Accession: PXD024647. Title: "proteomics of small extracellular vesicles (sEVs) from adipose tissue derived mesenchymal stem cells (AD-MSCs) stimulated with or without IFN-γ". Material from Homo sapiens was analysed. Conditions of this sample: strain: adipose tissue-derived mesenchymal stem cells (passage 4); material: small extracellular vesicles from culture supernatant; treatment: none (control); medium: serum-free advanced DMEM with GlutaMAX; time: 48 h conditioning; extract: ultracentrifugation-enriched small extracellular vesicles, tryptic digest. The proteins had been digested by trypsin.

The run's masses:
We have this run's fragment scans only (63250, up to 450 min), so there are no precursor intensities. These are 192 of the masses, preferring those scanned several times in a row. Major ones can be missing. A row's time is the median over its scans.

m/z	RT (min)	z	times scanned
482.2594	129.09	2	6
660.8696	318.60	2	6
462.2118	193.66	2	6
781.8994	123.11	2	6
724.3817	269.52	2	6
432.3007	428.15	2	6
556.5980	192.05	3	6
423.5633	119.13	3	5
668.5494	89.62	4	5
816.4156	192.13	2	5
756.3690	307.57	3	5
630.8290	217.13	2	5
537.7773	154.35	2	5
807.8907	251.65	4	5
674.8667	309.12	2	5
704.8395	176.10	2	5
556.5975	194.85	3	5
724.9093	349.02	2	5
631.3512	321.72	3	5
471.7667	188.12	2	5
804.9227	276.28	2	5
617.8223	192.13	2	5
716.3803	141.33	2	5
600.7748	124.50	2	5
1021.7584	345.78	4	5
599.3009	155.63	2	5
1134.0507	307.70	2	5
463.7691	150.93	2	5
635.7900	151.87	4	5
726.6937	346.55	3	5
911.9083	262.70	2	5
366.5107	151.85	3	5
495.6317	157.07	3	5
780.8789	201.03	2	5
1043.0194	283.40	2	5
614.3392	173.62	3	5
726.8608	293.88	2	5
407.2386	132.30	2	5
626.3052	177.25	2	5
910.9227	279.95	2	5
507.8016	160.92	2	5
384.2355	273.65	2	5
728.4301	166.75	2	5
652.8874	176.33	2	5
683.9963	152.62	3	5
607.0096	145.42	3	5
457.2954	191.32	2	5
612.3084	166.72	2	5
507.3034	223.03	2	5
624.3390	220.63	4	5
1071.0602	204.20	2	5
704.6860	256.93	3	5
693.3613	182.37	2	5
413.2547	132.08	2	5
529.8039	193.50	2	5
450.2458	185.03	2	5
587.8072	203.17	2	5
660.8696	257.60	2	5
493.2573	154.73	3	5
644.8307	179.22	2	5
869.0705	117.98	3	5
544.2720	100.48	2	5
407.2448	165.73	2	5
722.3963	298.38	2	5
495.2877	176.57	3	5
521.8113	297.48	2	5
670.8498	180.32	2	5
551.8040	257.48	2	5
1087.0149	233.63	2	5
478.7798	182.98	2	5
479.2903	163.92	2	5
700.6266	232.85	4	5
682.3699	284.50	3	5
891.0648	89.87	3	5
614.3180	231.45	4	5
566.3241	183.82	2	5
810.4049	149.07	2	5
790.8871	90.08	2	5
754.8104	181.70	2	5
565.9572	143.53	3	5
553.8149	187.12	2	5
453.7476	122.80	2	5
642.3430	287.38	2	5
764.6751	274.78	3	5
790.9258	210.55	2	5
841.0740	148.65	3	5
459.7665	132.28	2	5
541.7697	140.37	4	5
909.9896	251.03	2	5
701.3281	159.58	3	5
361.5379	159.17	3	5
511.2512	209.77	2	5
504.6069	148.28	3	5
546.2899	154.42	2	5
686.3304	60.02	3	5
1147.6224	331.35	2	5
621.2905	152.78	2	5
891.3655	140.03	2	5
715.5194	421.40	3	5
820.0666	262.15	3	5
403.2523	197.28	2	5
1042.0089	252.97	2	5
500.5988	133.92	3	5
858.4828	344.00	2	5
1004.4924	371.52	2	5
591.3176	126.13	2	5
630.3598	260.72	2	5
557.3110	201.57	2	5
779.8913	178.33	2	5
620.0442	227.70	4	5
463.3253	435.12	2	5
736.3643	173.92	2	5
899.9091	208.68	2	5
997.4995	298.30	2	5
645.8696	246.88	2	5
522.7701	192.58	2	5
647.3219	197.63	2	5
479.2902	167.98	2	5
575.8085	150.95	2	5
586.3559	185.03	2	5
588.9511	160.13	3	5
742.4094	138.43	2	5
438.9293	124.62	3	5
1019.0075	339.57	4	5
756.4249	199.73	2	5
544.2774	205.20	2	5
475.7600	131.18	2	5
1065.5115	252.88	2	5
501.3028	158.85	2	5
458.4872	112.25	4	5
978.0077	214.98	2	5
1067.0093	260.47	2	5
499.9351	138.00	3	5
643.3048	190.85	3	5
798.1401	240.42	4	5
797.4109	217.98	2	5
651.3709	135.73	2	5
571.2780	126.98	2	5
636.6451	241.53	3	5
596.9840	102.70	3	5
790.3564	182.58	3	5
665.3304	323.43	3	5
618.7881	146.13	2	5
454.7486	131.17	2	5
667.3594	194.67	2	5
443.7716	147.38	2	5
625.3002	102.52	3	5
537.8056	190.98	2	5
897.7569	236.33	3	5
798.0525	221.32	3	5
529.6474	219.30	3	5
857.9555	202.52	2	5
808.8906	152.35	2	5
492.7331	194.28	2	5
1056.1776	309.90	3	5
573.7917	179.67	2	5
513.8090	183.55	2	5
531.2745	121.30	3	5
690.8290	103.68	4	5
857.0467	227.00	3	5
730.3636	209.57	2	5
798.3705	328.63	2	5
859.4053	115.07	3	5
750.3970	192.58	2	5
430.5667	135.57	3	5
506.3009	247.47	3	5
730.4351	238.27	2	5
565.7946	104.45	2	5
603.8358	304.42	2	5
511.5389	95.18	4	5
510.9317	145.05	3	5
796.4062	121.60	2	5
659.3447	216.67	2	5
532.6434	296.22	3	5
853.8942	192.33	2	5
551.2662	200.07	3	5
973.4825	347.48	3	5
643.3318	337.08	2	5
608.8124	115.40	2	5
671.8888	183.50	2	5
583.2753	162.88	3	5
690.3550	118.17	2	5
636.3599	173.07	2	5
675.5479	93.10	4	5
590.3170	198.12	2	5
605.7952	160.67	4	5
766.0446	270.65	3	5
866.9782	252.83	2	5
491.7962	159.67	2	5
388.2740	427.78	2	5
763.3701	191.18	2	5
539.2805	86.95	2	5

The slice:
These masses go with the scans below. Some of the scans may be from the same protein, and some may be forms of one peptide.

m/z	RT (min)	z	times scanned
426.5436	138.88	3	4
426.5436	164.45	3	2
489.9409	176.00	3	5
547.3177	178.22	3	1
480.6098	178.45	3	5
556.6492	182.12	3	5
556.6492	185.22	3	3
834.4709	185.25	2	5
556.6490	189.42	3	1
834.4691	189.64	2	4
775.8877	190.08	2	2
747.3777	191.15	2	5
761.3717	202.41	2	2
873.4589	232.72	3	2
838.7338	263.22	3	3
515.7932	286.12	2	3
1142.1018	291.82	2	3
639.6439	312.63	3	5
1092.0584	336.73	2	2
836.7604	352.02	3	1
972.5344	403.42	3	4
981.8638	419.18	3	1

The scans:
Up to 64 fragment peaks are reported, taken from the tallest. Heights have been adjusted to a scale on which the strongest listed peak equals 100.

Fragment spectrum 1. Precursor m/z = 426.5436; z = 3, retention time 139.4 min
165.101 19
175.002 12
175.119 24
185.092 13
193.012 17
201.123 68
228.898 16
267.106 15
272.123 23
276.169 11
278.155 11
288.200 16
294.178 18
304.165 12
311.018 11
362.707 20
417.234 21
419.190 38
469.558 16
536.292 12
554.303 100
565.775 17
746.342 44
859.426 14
Best candidate: (fo)-FKDLGEEHFK, 65% / FK(fo)DLGEEHFK, 20%
Source protein: Albumin (ALB, P02769, Bos taurus), a common contaminant
Peak annotations, assuming the first:
y2	294.178
y6	746.342
y7	859.426
b2	304.165
b3	419.190
a2	276.169

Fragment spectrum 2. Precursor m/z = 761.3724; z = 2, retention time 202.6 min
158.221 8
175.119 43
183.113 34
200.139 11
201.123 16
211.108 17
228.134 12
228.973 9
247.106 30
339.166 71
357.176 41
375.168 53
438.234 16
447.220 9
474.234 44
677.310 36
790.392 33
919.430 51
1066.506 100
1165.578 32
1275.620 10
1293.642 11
Best candidate: EVQVFEITENS(fo)AK, 85% / other, 15%
Source protein: Collagen alpha-3(VI) chain (COL6A3, P12111)
Peak annotations:
y4	447.220
y6	677.310
y7	790.392
y8	919.430
y9	1066.506
y10	1165.578
y11	1293.642
b3	357.176
y2-H2O	200.139
y11-H2O	1275.620
b2-H2O	211.108
b3-H2O	339.166
b4-H2O	438.234
a2	201.123
VQ internal	228.134

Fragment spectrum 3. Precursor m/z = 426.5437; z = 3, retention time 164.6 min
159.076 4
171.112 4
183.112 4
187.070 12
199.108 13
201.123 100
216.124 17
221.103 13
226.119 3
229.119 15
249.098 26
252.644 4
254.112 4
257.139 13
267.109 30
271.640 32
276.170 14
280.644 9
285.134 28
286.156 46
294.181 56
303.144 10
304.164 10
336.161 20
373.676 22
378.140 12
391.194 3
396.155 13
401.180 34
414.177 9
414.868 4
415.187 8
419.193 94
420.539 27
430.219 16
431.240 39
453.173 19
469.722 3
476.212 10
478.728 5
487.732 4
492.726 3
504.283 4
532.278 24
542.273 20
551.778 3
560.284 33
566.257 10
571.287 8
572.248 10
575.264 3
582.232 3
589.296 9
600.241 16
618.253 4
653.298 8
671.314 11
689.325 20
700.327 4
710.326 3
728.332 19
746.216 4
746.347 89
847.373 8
Best candidate: (fo)-FKDLGEEHFK, 90%
Source protein: Albumin (ALB, P02769, Bos taurus), a common contaminant
Peak annotations:
y2	294.181
y3	431.240
y3²⁺	216.124
y4	560.284
y4²⁺	280.644
y5	689.325
y6	746.347
y6²⁺	373.676
y7²⁺	430.219
y8²⁺	487.732
y9²⁺	551.778
b2	304.164
b3	419.193
b4	532.278
b5	589.296
b7	847.373
b8²⁺	492.726
b9²⁺	566.257
y4-H2O	542.273
y4-H2O²⁺	271.640
y5-H2O	671.314
y5-H2O²⁺	336.161
y6-H2O	728.332
y8-H2O²⁺	478.728
b2-H2O	286.156
b3-H2O	401.180
b5-H2O	571.287
b6-H2O	700.327
b7-H2O²⁺	415.187
a2	276.170
a3	391.194
a4	504.283
precursor-H2O³⁺	420.539
GE-CO internal	159.076
LG internal	171.112
GE internal	187.070
DL-CO internal	201.123
DL internal	229.119
EH-H2O internal	249.098
HF-CO internal	257.139
EH internal	267.109
HF internal	285.134
EHF internal	414.177
GEEH internal	453.173

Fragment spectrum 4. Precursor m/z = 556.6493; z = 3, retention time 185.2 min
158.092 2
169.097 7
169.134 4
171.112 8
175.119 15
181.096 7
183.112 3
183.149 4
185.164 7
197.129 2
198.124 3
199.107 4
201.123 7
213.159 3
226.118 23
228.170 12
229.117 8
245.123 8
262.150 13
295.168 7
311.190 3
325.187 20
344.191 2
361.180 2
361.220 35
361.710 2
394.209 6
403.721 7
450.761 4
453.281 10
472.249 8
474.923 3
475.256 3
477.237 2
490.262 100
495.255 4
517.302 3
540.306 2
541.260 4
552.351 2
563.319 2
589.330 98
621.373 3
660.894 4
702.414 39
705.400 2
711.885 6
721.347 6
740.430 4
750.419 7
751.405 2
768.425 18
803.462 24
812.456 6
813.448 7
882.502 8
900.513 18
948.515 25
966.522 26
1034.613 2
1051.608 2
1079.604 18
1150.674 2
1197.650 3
Best candidate: KVPQVST(fo)PTLVEVSR, 75% / KVPQVS(fo)TPTLVEVSR, 15%
Source protein: Albumin (ALB, P02769, Bos taurus), a common contaminant
Peak annotations, assuming the first:
y1	175.119
y2	262.150
y3	361.220
y4	490.262
y5	589.330
y5²⁺	295.168
y6	702.414
y7	803.462
y8	900.513
y8²⁺	450.761
b2	228.170
b4	453.281
b5	552.351
b7	768.425
b9	966.522
b10	1079.604
b10²⁺	540.306
y1-NH3	158.092
y2-NH3	245.123
y3-NH3	344.191
y4-H2O	472.249
y8-H2O	882.502
y11-H2O	1197.650
y13-H2O²⁺	711.885
b6-H2O	621.373
b6-H2O²⁺	311.190
b7-H2O	750.419
b7-NH3	751.405
b9-H2O	948.515
b9-NH3²⁺	475.256
a7	740.430
a10	1051.608
VP-CO internal	169.134
PT-CO internal	171.112
PT-H2O internal	181.096
LV-CO internal	185.164
VP internal	197.129
PQ-CO internal	198.124
PT internal	199.107
VE-CO internal	201.123
LV internal	213.159
PQ internal	226.118
VE internal	229.117
VPQ internal	325.187
PQVST(fo) internal	541.260

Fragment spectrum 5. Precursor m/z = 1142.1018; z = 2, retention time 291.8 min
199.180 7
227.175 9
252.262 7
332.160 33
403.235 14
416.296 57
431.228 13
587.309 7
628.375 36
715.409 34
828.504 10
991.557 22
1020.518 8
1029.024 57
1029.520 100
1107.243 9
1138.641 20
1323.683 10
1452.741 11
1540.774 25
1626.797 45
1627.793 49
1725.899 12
Best candidate: LLPSFVSSENAFYLSPDIRK, 99%
Source protein: Collagen alpha-3(VI) chain (COL6A3, P12111)
Peak annotations:
y3	416.296
y5	628.375
y6	715.409
y7	828.504
y8	991.557
y9	1138.641
y11	1323.683
y12	1452.741
y14	1626.797
y15	1725.899
y18²⁺	1029.024
b2	227.175
y18-NH3²⁺	1020.518
a2	199.180
PSF internal	332.160
PSFV internal	431.228
y18²⁺ M+1	1029.520
y14 M+1	1627.793

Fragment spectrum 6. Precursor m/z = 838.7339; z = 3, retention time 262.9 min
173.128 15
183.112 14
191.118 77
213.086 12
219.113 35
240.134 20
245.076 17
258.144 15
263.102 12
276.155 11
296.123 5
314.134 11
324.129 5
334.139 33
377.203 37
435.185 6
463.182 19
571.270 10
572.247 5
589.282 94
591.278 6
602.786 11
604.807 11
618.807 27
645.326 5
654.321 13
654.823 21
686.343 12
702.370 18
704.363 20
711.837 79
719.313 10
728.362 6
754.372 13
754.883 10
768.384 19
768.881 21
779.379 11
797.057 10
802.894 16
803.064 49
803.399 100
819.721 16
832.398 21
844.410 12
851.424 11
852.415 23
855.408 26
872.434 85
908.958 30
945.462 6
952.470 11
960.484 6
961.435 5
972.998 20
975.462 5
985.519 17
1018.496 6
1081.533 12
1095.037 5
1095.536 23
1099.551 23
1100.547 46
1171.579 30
Best candidate: unassigned

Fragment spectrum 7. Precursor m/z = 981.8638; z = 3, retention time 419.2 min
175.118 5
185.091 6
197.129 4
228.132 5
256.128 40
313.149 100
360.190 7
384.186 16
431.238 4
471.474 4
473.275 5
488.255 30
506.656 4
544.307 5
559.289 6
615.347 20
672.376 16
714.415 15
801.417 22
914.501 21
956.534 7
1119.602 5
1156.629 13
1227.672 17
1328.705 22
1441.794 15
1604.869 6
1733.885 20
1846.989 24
Best candidate: (fo)-VGAGAPVYLAAVLEYLTAEILELAGNAAR, 90%
Source protein: Histone H2A type 1-B/E (H2AC4, P04908) (or a close relative)
Peak annotations:
y1	175.118
y4	431.238
y5	488.255
y6	559.289
y7	672.376
y8	801.417
y9	914.501
y11	1156.629
y12	1227.672
y13	1328.705
y14	1441.794
y15	1604.869
y16	1733.885
y17	1846.989
b2	185.091
b3	256.128
b4	313.149
b5	384.186
a3	228.132
PV internal	197.129
PVY internal	360.190
PVYL internal	473.275
PVYLA internal	544.307
PVYLAA internal	615.347

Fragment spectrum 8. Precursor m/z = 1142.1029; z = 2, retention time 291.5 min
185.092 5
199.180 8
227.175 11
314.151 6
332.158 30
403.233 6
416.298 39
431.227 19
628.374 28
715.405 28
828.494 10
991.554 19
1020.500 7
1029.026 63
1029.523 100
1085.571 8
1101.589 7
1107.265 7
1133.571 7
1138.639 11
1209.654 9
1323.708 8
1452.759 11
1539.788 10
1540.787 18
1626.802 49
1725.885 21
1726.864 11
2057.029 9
Same precursor as scan 5 and at about the same time. Recurring here: that scan's y7, y8, y9, y11, y12, y14, y15 and y18²⁺.
Best candidate: LLPSFVSSENAFYLSPDIRK, 99%
Source protein: Collagen alpha-3(VI) chain (COL6A3, P12111)
Peak annotations:
y3	416.298
y5	628.374
y6	715.405
y7	828.494
y8	991.554
y9	1138.639
y10	1209.654
y11	1323.708
y12	1452.759
y13	1539.788
y14	1626.802
y15	1725.885
y18	2057.029
y18²⁺	1029.026
y19²⁺	1085.571
b2	227.175
y18-NH3²⁺	1020.500
a2	199.180
precursor-NH3²⁺	1133.571
PS internal	185.092
PSF-H2O internal	314.151
PSF internal	332.158
PSFV internal	431.227
y18²⁺ M+1	1029.523
y13 M+1	1540.787

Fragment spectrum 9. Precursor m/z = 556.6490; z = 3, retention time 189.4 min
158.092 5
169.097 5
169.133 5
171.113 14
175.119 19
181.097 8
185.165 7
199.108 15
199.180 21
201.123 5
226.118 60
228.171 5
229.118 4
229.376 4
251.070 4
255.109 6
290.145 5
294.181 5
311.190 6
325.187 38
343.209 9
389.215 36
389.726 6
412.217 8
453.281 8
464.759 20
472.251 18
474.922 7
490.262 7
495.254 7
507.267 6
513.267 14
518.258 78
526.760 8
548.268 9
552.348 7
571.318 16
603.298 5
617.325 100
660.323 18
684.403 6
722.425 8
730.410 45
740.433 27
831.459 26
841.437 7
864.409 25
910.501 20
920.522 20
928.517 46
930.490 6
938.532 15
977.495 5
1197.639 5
Best candidate: KVPQVSTPTLVEVS(fo)R, 90%
Source protein: Albumin (ALB, P02769, Bos taurus), a common contaminant
Peak annotations:
y1	175.119
y2	290.145
y3	389.215
y4	518.258
y5	617.325
y6	730.410
y7	831.459
y8	928.517
y8²⁺	464.759
b2	228.171
b4	453.281
b5	552.348
b7	740.433
b9	938.532
y1-NH3	158.092
y8-H2O	910.501
y11-H2O	1197.639
b6-H2O²⁺	311.190
b7-H2O	722.425
b9-H2O	920.522
TP-CO internal	171.113
TP-H2O internal	181.097
TP internal	199.108
VE-CO internal	201.123
PQ internal	226.118
VE internal	229.118
VPQ internal	325.187
PQVS internal	412.217
PQVST internal	513.267

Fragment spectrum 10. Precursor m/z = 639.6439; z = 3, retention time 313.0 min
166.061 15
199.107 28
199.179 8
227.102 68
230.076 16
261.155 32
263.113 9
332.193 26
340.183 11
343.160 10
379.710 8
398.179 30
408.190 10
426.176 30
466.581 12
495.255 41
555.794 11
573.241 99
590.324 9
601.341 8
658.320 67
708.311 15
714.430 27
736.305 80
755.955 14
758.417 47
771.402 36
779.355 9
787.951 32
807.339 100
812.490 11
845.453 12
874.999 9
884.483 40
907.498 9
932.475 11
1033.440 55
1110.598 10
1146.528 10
Best candidate: (fo)-HPYFYAPELLYYANK, 85% / other, 15%
Source protein: Albumin (ALB, P02769, Bos taurus), a common contaminant
Peak annotations:
y2	261.155
y3	332.193
y4	495.255
y5	658.320
y6	771.402
y7	884.483
y9²⁺	555.794
b1	166.061
b2	263.113
b3	426.176
b4	573.241
b5	736.305
b6	807.339
b8	1033.440
b9	1146.528
a3	398.179
a5	708.311
PE-CO internal	199.107
PE internal	227.102
PYF internal	408.190

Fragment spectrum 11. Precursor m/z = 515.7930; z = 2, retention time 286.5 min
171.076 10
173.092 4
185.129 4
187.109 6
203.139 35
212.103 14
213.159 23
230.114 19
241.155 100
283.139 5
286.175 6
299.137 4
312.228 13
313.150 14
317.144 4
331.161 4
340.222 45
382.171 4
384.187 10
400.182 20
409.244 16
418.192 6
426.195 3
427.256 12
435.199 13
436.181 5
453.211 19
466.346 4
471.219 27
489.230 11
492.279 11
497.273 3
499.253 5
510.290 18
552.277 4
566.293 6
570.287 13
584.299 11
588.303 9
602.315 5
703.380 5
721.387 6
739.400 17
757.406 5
Best candidate: (fo)-LVVSTQTALA, 80% / LVVS(fo)TQTALA, 5%
Source protein: Albumin (ALB, P02769, Bos taurus), a common contaminant
Peak annotations, assuming the first:
y2	203.139
b2	241.155
b3	340.222
b4	427.256
b7	757.406
y2-H2O	185.129
b4-H2O	409.244
b5-H2O	510.290
b7-H2O	739.400
a2	213.159
a3	312.228
TA internal	173.092
VS internal	187.109
TQ-H2O internal	212.103
TQ internal	230.114
VVS internal	286.175
STQ-H2O internal	299.137
TQT-H2O internal	313.150
STQ internal	317.144
TQT internal	331.161
STQT internal	418.192

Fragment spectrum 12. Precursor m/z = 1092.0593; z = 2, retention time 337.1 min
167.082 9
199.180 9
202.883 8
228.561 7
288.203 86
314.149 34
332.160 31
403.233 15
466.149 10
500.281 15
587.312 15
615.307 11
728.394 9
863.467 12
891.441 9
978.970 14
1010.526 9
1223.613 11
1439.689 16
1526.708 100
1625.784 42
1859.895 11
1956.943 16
Relative to scan 5, the neutral mass is about 100.09 Da lighter. Moved by the same mass, divided by the ion's charge: scan 5's y11 to 1223.613 (y10 here), y14 to 1526.708 (y13 here), y15 to 1625.784 (y14 here), y18²⁺ to 978.970 (y17²⁺ here).
Best candidate: LLPSFVSSENAFYLS(fo)PDIR, 55% / LLPSFVSS(fo)ENAFYLSPDIR, 20% / other, 25%
Source protein: Collagen alpha-3(VI) chain (COL6A3, P12111), if the peptide is right
Peak annotations, assuming the first:
y2	288.203
y3	403.233
y4	500.281
y5	615.307
y6	728.394
y7	891.441
y10	1223.613
y12	1439.689
y13	1526.708
y14	1625.784
y16	1859.895
y17	1956.943
y17²⁺	978.970
a2	199.180
PSF-H2O internal	314.149
PSF internal	332.160

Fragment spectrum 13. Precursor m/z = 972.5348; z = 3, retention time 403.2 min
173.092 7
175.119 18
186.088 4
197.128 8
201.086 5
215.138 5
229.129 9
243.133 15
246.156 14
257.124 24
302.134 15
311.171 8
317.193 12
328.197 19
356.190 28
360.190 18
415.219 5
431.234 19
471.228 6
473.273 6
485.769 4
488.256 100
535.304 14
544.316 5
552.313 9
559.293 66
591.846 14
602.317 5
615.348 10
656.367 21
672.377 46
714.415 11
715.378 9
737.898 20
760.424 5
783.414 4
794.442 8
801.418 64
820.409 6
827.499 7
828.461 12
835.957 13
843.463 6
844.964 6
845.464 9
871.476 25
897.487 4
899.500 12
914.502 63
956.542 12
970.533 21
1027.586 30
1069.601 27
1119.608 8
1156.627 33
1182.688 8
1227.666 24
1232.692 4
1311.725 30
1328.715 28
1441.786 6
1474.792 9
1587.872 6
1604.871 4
Relative to scan 7, this peptide measures about 27.99 Da lighter. The peaks in common include that scan's y7, y8, y9, y11, y12, y13, y14 and y15. Moved by the same mass: scan 7's b5 to 356.190.
Best candidate: VGAGAPVYLAAVLEYLTAEILELAGNAAR, 99%
Source protein: Histone H2A type 1-B/E (H2AC4, P04908) (or a close relative)
Peak annotations:
y1	175.119
y2	246.156
y3	317.193
y4	431.234
y5	488.256
y6	559.293
y7	672.377
y8	801.418
y9	914.502
y10	1027.586
y11	1156.627
y12	1227.666
y13	1328.715
y14	1441.786
y15	1604.871
b5	356.190
b7	552.313
b8	715.378
b9	828.461
b10	899.500
b11	970.533
b12	1069.601
b13	1182.688
b14	1311.725
b15	1474.792
b16	1587.872
y2-NH3	229.129
y5-NH3	471.228
y8-H2O	783.414
a5	328.197
TA internal	173.092
NA internal	186.088
PV internal	197.128
AE internal	201.086
LT internal	215.138
LE internal	243.133
NAA internal	257.124
TAE internal	302.134
PVY internal	360.190
LTAE internal	415.219
PVYL internal	473.273
PVYLAA internal	615.348

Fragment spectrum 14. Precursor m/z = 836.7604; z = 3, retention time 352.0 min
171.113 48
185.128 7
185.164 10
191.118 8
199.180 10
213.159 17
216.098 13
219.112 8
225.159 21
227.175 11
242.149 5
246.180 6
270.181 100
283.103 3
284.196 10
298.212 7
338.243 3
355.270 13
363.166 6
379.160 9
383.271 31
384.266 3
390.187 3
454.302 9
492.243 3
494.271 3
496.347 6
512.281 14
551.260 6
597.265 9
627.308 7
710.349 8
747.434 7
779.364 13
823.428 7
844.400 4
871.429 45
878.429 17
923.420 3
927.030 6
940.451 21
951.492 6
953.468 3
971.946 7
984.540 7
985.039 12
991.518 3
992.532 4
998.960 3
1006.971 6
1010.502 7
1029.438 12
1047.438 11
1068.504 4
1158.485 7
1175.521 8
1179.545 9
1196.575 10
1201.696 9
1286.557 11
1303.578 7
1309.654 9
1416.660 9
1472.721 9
Best candidate: GLVLIAFSQYLQQC(cam)P(ox)FDEHVK, 50% / other, 50%
Source protein: Albumin (ALB, P02769, Bos taurus), a common contaminant, if the peptide is right
Peak annotations:
y2	246.180
y4	512.281
y5	627.308
y8	1047.438
y9	1175.521
y10	1303.578
y11	1416.660
y16²⁺	1006.971
b2	171.113
b3	270.181
b4	383.271
b5	496.347
y4-H2O	494.271
y8-H2O	1029.438
y9-NH3	1158.485
y10-NH3	1286.557
a4	355.270
IA internal	185.128
LV-CO internal	185.164
AF-CO internal	191.118
LI-CO internal	199.180
LV internal	213.159
SQ internal	216.098
AF internal	219.112
LI internal	227.175
LQ internal	242.149
LIA internal	298.212
FSQ internal	363.166
SQY internal	379.160
SQYL internal	492.243

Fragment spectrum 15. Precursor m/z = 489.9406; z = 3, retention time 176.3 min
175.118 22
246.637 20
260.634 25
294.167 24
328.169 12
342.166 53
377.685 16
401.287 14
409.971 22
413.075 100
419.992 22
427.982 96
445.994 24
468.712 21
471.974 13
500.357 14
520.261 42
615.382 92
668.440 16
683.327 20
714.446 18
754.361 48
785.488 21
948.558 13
Best candidate: RHPEYAVS(fo)VLLR, 90%
Source protein: Albumin (ALB, P02769, Bos taurus), a common contaminant
Peak annotations:
y1	175.118
y3	401.287
y4	500.357
y5	615.382
y6	714.446
y7	785.488
y8	948.558
b2	294.167
b4	520.261
b4²⁺	260.634
b5	683.327
b5²⁺	342.166
b6	754.361
b6²⁺	377.685

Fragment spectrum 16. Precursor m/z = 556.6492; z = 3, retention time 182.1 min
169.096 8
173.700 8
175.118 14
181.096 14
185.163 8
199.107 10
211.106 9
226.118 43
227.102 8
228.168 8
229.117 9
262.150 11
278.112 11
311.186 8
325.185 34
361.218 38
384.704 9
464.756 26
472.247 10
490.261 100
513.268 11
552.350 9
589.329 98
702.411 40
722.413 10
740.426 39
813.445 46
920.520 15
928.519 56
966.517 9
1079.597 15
The same precursor as scan 9, but 7 min earlier. A modification may sit on another residue here, which would move the fragments between the two sites. The peaks in common include scan 9's b2, b5, b7, y1, y8 and y8²⁺.
Best candidate: KVPQVSTPT(fo)LVEVSR, 90%
Source protein: Albumin (ALB, P02769, Bos taurus), a common contaminant
Peak annotations:
y1	175.118
y2	262.150
y3	361.218
y4	490.261
y5	589.329
y6	702.411
y8	928.519
y8²⁺	464.756
b2	228.168
b5	552.350
b7	740.426
b9	966.517
b10	1079.597
y4-H2O	472.247
y7-H2O	813.445
b6-H2O²⁺	311.186
b7-H2O	722.413
TP-H2O internal	181.096
TP internal	199.107
VE-H2O internal	211.106
PQ internal	226.118
PT(fo) internal	227.102
VE internal	229.117
VPQ internal	325.185
PQVST internal	513.268

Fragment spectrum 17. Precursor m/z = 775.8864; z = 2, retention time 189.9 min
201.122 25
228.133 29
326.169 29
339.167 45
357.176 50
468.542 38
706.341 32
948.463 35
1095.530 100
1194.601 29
Best candidate: EVQVFEITE(cam)NSAK, 35% / other, 65%
Source protein: Collagen alpha-3(VI) chain (COL6A3, P12111), if the peptide is right
Peak annotations:
y6	706.341
y8	948.463
y9	1095.530
y10	1194.601
b3	357.176
b3-H2O	339.167
a2	201.122
VQ internal	228.133

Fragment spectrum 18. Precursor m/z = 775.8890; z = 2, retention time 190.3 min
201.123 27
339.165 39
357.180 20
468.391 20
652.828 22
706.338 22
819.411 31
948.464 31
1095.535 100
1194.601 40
Best candidate: EVQVFEITE(cam)NSAK, 35% / other, 65%
Source protein: Collagen alpha-3(VI) chain (COL6A3, P12111), if the peptide is right
Peak annotations:
y6	706.338
y8	948.464
y9	1095.535
y10	1194.601
b3	357.180
y11-H2O²⁺	652.828
b3-H2O	339.165
a2	201.123

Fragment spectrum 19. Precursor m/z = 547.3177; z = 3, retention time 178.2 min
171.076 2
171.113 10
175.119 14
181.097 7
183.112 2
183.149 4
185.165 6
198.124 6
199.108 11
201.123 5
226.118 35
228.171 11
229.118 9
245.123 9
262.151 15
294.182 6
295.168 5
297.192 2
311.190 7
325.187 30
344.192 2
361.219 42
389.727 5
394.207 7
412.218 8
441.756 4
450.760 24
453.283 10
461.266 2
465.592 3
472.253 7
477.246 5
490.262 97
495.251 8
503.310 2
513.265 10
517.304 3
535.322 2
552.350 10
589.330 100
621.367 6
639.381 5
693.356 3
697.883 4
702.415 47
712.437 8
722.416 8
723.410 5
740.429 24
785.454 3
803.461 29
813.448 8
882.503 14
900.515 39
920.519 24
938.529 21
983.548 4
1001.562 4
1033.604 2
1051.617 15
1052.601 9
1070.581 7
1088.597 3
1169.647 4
Relative to scan 9, the neutral mass is about 27.99 Da lighter. Recurring here: that scan's b2, b4, b5, b7, b9 and y1. Shifted by that mass: scan 9's y2 to 262.151, y3 to 361.219, y4 to 490.262, y5 to 589.330, y6 to 702.415.
Best candidate: KVPQVSTPTLVEVSR, 99%
Source protein: Albumin (ALB, P02769, Bos taurus), a common contaminant
Peak annotations:
y1	175.119
y2	262.151
y3	361.219
y4	490.262
y5	589.330
y5²⁺	295.168
y6	702.415
y7	803.461
y8	900.515
y8²⁺	450.760
y9	1001.562
y10	1088.597
b2	228.171
b4	453.283
b5	552.350
b6	639.381
b7	740.429
b9	938.529
b10	1051.617
y2-NH3	245.123
y3-NH3	344.192
y4-H2O	472.253
y7-H2O	785.454
y8-H2O	882.503
y8-H2O²⁺	441.756
y9-H2O	983.548
y10-H2O	1070.581
y11-H2O	1169.647
y13-H2O²⁺	697.883
b5-NH3	535.322
b6-H2O	621.367
b6-H2O²⁺	311.190
b7-H2O	722.416
b7-NH3	723.410
b9-H2O	920.519
b10-H2O	1033.604
b10-H2O²⁺	517.304
a7	712.437
TP-CO internal	171.113
TP-H2O internal	181.097
PQ-CO internal	198.124
TP internal	199.108
VE-CO internal	201.123
PQ internal	226.118
VE internal	229.118
VPQ internal	325.187
PQVS internal	412.218
PQVST internal	513.265

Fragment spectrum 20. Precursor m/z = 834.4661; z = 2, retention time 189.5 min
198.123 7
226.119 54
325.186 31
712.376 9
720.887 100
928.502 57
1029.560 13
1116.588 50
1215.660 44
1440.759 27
Best candidate: KVPQVSTPTLVEVS(fo)R, 25% / KVPQVSTPT(fo)LVEVSR, 10% / other, 65%
Source protein: Albumin (ALB, P02769, Bos taurus), a common contaminant, if the peptide is right
Peak annotations, assuming the first:
y8	928.502
y9	1029.560
y10	1116.588
y11	1215.660
y13	1440.759
y13²⁺	720.887
y13-NH3²⁺	712.376
PQ-CO internal	198.123
PQ internal	226.119
VPQ internal	325.186

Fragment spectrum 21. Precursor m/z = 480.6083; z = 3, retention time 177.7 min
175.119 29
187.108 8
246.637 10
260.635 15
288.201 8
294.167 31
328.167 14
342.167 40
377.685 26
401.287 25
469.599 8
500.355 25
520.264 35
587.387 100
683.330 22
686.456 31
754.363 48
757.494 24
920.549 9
Relative to scan 15, the neutral mass is about 28.00 Da lighter. Shared peaks include that scan's b4²⁺, b5, b5²⁺, b6, b6²⁺, y1, y3 and y4. Moved by the same mass: scan 15's y5 to 587.387, y6 to 686.456, y7 to 757.494, y8 to 920.549.
Best candidate: RHPEYAVSVLLR, 99%
Source protein: Albumin (ALB, P02769, Bos taurus), a common contaminant
Peak annotations:
y1	175.119
y2	288.201
y3	401.287
y4	500.355
y5	587.387
y6	686.456
y7	757.494
y8	920.549
b2	294.167
b4	520.264
b4²⁺	260.635
b5	683.330
b5²⁺	342.167
b6	754.363
b6²⁺	377.685
b3-H2O²⁺	187.108

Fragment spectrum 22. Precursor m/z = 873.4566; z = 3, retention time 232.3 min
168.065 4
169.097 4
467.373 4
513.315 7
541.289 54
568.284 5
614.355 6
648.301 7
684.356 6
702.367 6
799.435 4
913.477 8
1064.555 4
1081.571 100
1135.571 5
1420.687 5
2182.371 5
Best candidate: GTSPNVARNAIVNC(cam)AELVTYDLIK, 60% / other, 40%
Source protein: Dicarboxylate carrier SLC25A8 (UCP2, P55851), if the peptide is right
Peak annotations:
b11	1081.571
b11²⁺	541.289
y12-H2O	1420.687
b11-NH3	1064.555

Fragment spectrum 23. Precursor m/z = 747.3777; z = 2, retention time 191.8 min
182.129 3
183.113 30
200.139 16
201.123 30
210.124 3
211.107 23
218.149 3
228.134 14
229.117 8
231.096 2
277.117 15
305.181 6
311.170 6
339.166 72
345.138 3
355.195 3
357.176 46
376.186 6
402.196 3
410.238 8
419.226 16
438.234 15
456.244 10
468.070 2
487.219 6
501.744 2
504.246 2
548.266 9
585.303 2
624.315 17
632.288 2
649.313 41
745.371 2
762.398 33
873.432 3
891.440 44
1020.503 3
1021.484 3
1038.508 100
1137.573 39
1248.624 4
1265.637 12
Against scan 2, the neutral mass is about 27.99 Da lighter. Shared peaks include that scan's b3. Moved by the same mass: that scan's y4 to 419.226, y6 to 649.313, y7 to 762.398, y8 to 891.440, y9 to 1038.508.
Best candidate: EVQVFEITENSAK, 99%
Source protein: Collagen alpha-3(VI) chain (COL6A3, P12111)
Peak annotations:
y2	218.149
y3	305.181
y4	419.226
y5	548.266
y6	649.313
y7	762.398
y8	891.440
y9	1038.508
y10	1137.573
y11	1265.637
b2	229.117
b3	357.176
b4	456.244
y2-H2O	200.139
y4-NH3	402.196
y6-NH3	632.288
y7-NH3	745.371
y8-H2O	873.432
y9-H2O	1020.503
y9-NH3	1021.484
y11-H2O²⁺	624.315
b2-H2O	211.107
b3-H2O	339.166
b4-H2O	438.234
b5-H2O	585.303
a2	201.123
VQ internal	228.134
TE internal	231.096
FE internal	277.117
TEN internal	345.138
VFE internal	376.186
QVFE internal	504.246

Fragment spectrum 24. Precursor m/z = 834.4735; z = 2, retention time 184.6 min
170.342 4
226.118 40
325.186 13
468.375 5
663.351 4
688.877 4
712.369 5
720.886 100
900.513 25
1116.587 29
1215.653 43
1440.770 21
Best candidate: KVPQVS(fo)TPTLVEVSR, 25% / KVPQVST(fo)PTLVEVSR, 10% / other, 65%
Source protein: Albumin (ALB, P02769, Bos taurus), a common contaminant, if the peptide is right
Peak annotations, assuming the first:
y8	900.513
y10	1116.587
y11	1215.653
y13	1440.770
y13²⁺	720.886
y12-H2O²⁺	663.351
y13-NH3²⁺	712.369
PQ internal	226.118
VPQ internal	325.186

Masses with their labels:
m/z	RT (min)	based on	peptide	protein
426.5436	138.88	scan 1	(fo)-FKDLGEEHFK (site uncertain)	ALB of Bos taurus, a contaminant
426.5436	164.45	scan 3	(fo)-FKDLGEEHFK	ALB of Bos taurus, a contaminant
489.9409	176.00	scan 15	RHPEYAVS(fo)VLLR	ALB of Bos taurus, a contaminant
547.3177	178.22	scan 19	KVPQVSTPTLVEVSR	ALB of Bos taurus, a contaminant
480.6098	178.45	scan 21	RHPEYAVSVLLR	ALB of Bos taurus, a contaminant
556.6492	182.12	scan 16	KVPQVSTPT(fo)LVEVSR	ALB of Bos taurus, a contaminant
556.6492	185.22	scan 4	KVPQVST(fo)PTLVEVSR (site uncertain)	ALB of Bos taurus, a contaminant
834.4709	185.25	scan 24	KVPQVS(fo)TPTLVEVSR (only a guess)	ALB of Bos taurus, a contaminant, if the peptide is right
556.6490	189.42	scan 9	KVPQVSTPTLVEVS(fo)R	ALB of Bos taurus, a contaminant
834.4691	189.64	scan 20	KVPQVSTPTLVEVS(fo)R (only a guess)	ALB of Bos taurus, a contaminant, if the peptide is right
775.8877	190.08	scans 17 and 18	EVQVFEITE(cam)NSAK (only a guess)	COL6A3, if the peptide is right
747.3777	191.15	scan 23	EVQVFEITENSAK	COL6A3
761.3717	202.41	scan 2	EVQVFEITENS(fo)AK	COL6A3
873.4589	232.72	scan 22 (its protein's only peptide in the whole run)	GTSPNVARNAIVNC(cam)AELVTYDLIK (uncertain)	UCP2, if the peptide is right (rests on one peptide)
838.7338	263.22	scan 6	unassigned	-
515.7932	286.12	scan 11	(fo)-LVVSTQTALA (site uncertain)	ALB of Bos taurus, a contaminant
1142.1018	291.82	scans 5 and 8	LLPSFVSSENAFYLSPDIRK	COL6A3
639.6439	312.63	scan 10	(fo)-HPYFYAPELLYYANK	ALB of Bos taurus, a contaminant
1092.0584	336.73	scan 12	LLPSFVSSENAFYLS(fo)PDIR (uncertain)	COL6A3, if the peptide is right
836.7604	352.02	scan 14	GLVLIAFSQYLQQC(cam)P(ox)FDEHVK (only a guess)	ALB of Bos taurus, a contaminant, if the peptide is right
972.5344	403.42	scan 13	VGAGAPVYLAAVLEYLTAEILELAGNAAR	H2AC4 (or a close relative)
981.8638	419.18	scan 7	(fo)-VGAGAPVYLAAVLEYLTAEILELAGNAAR	H2AC4 (or a close relative)

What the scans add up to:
- Scans 1, 3, 4, 9, 10, 11, 15, 16, 19 and 21: 5 peptides of Albumin (ALB, P02769, Bos taurus), a common contaminant. These scans cover residues 35-44, 169-183, 360-371, 437-451 and 598-607 of its 607 residues. Scans 14, 20 and 24 may belong here too.
- Scans 2, 5, 8 and 23: 2 peptides of Collagen alpha-3(VI) chain (COL6A3, P12111). These scans cover residues 2815-2834 and 2994-3006 of its 3177 residues. Scans 12, 17 and 18 may belong here too.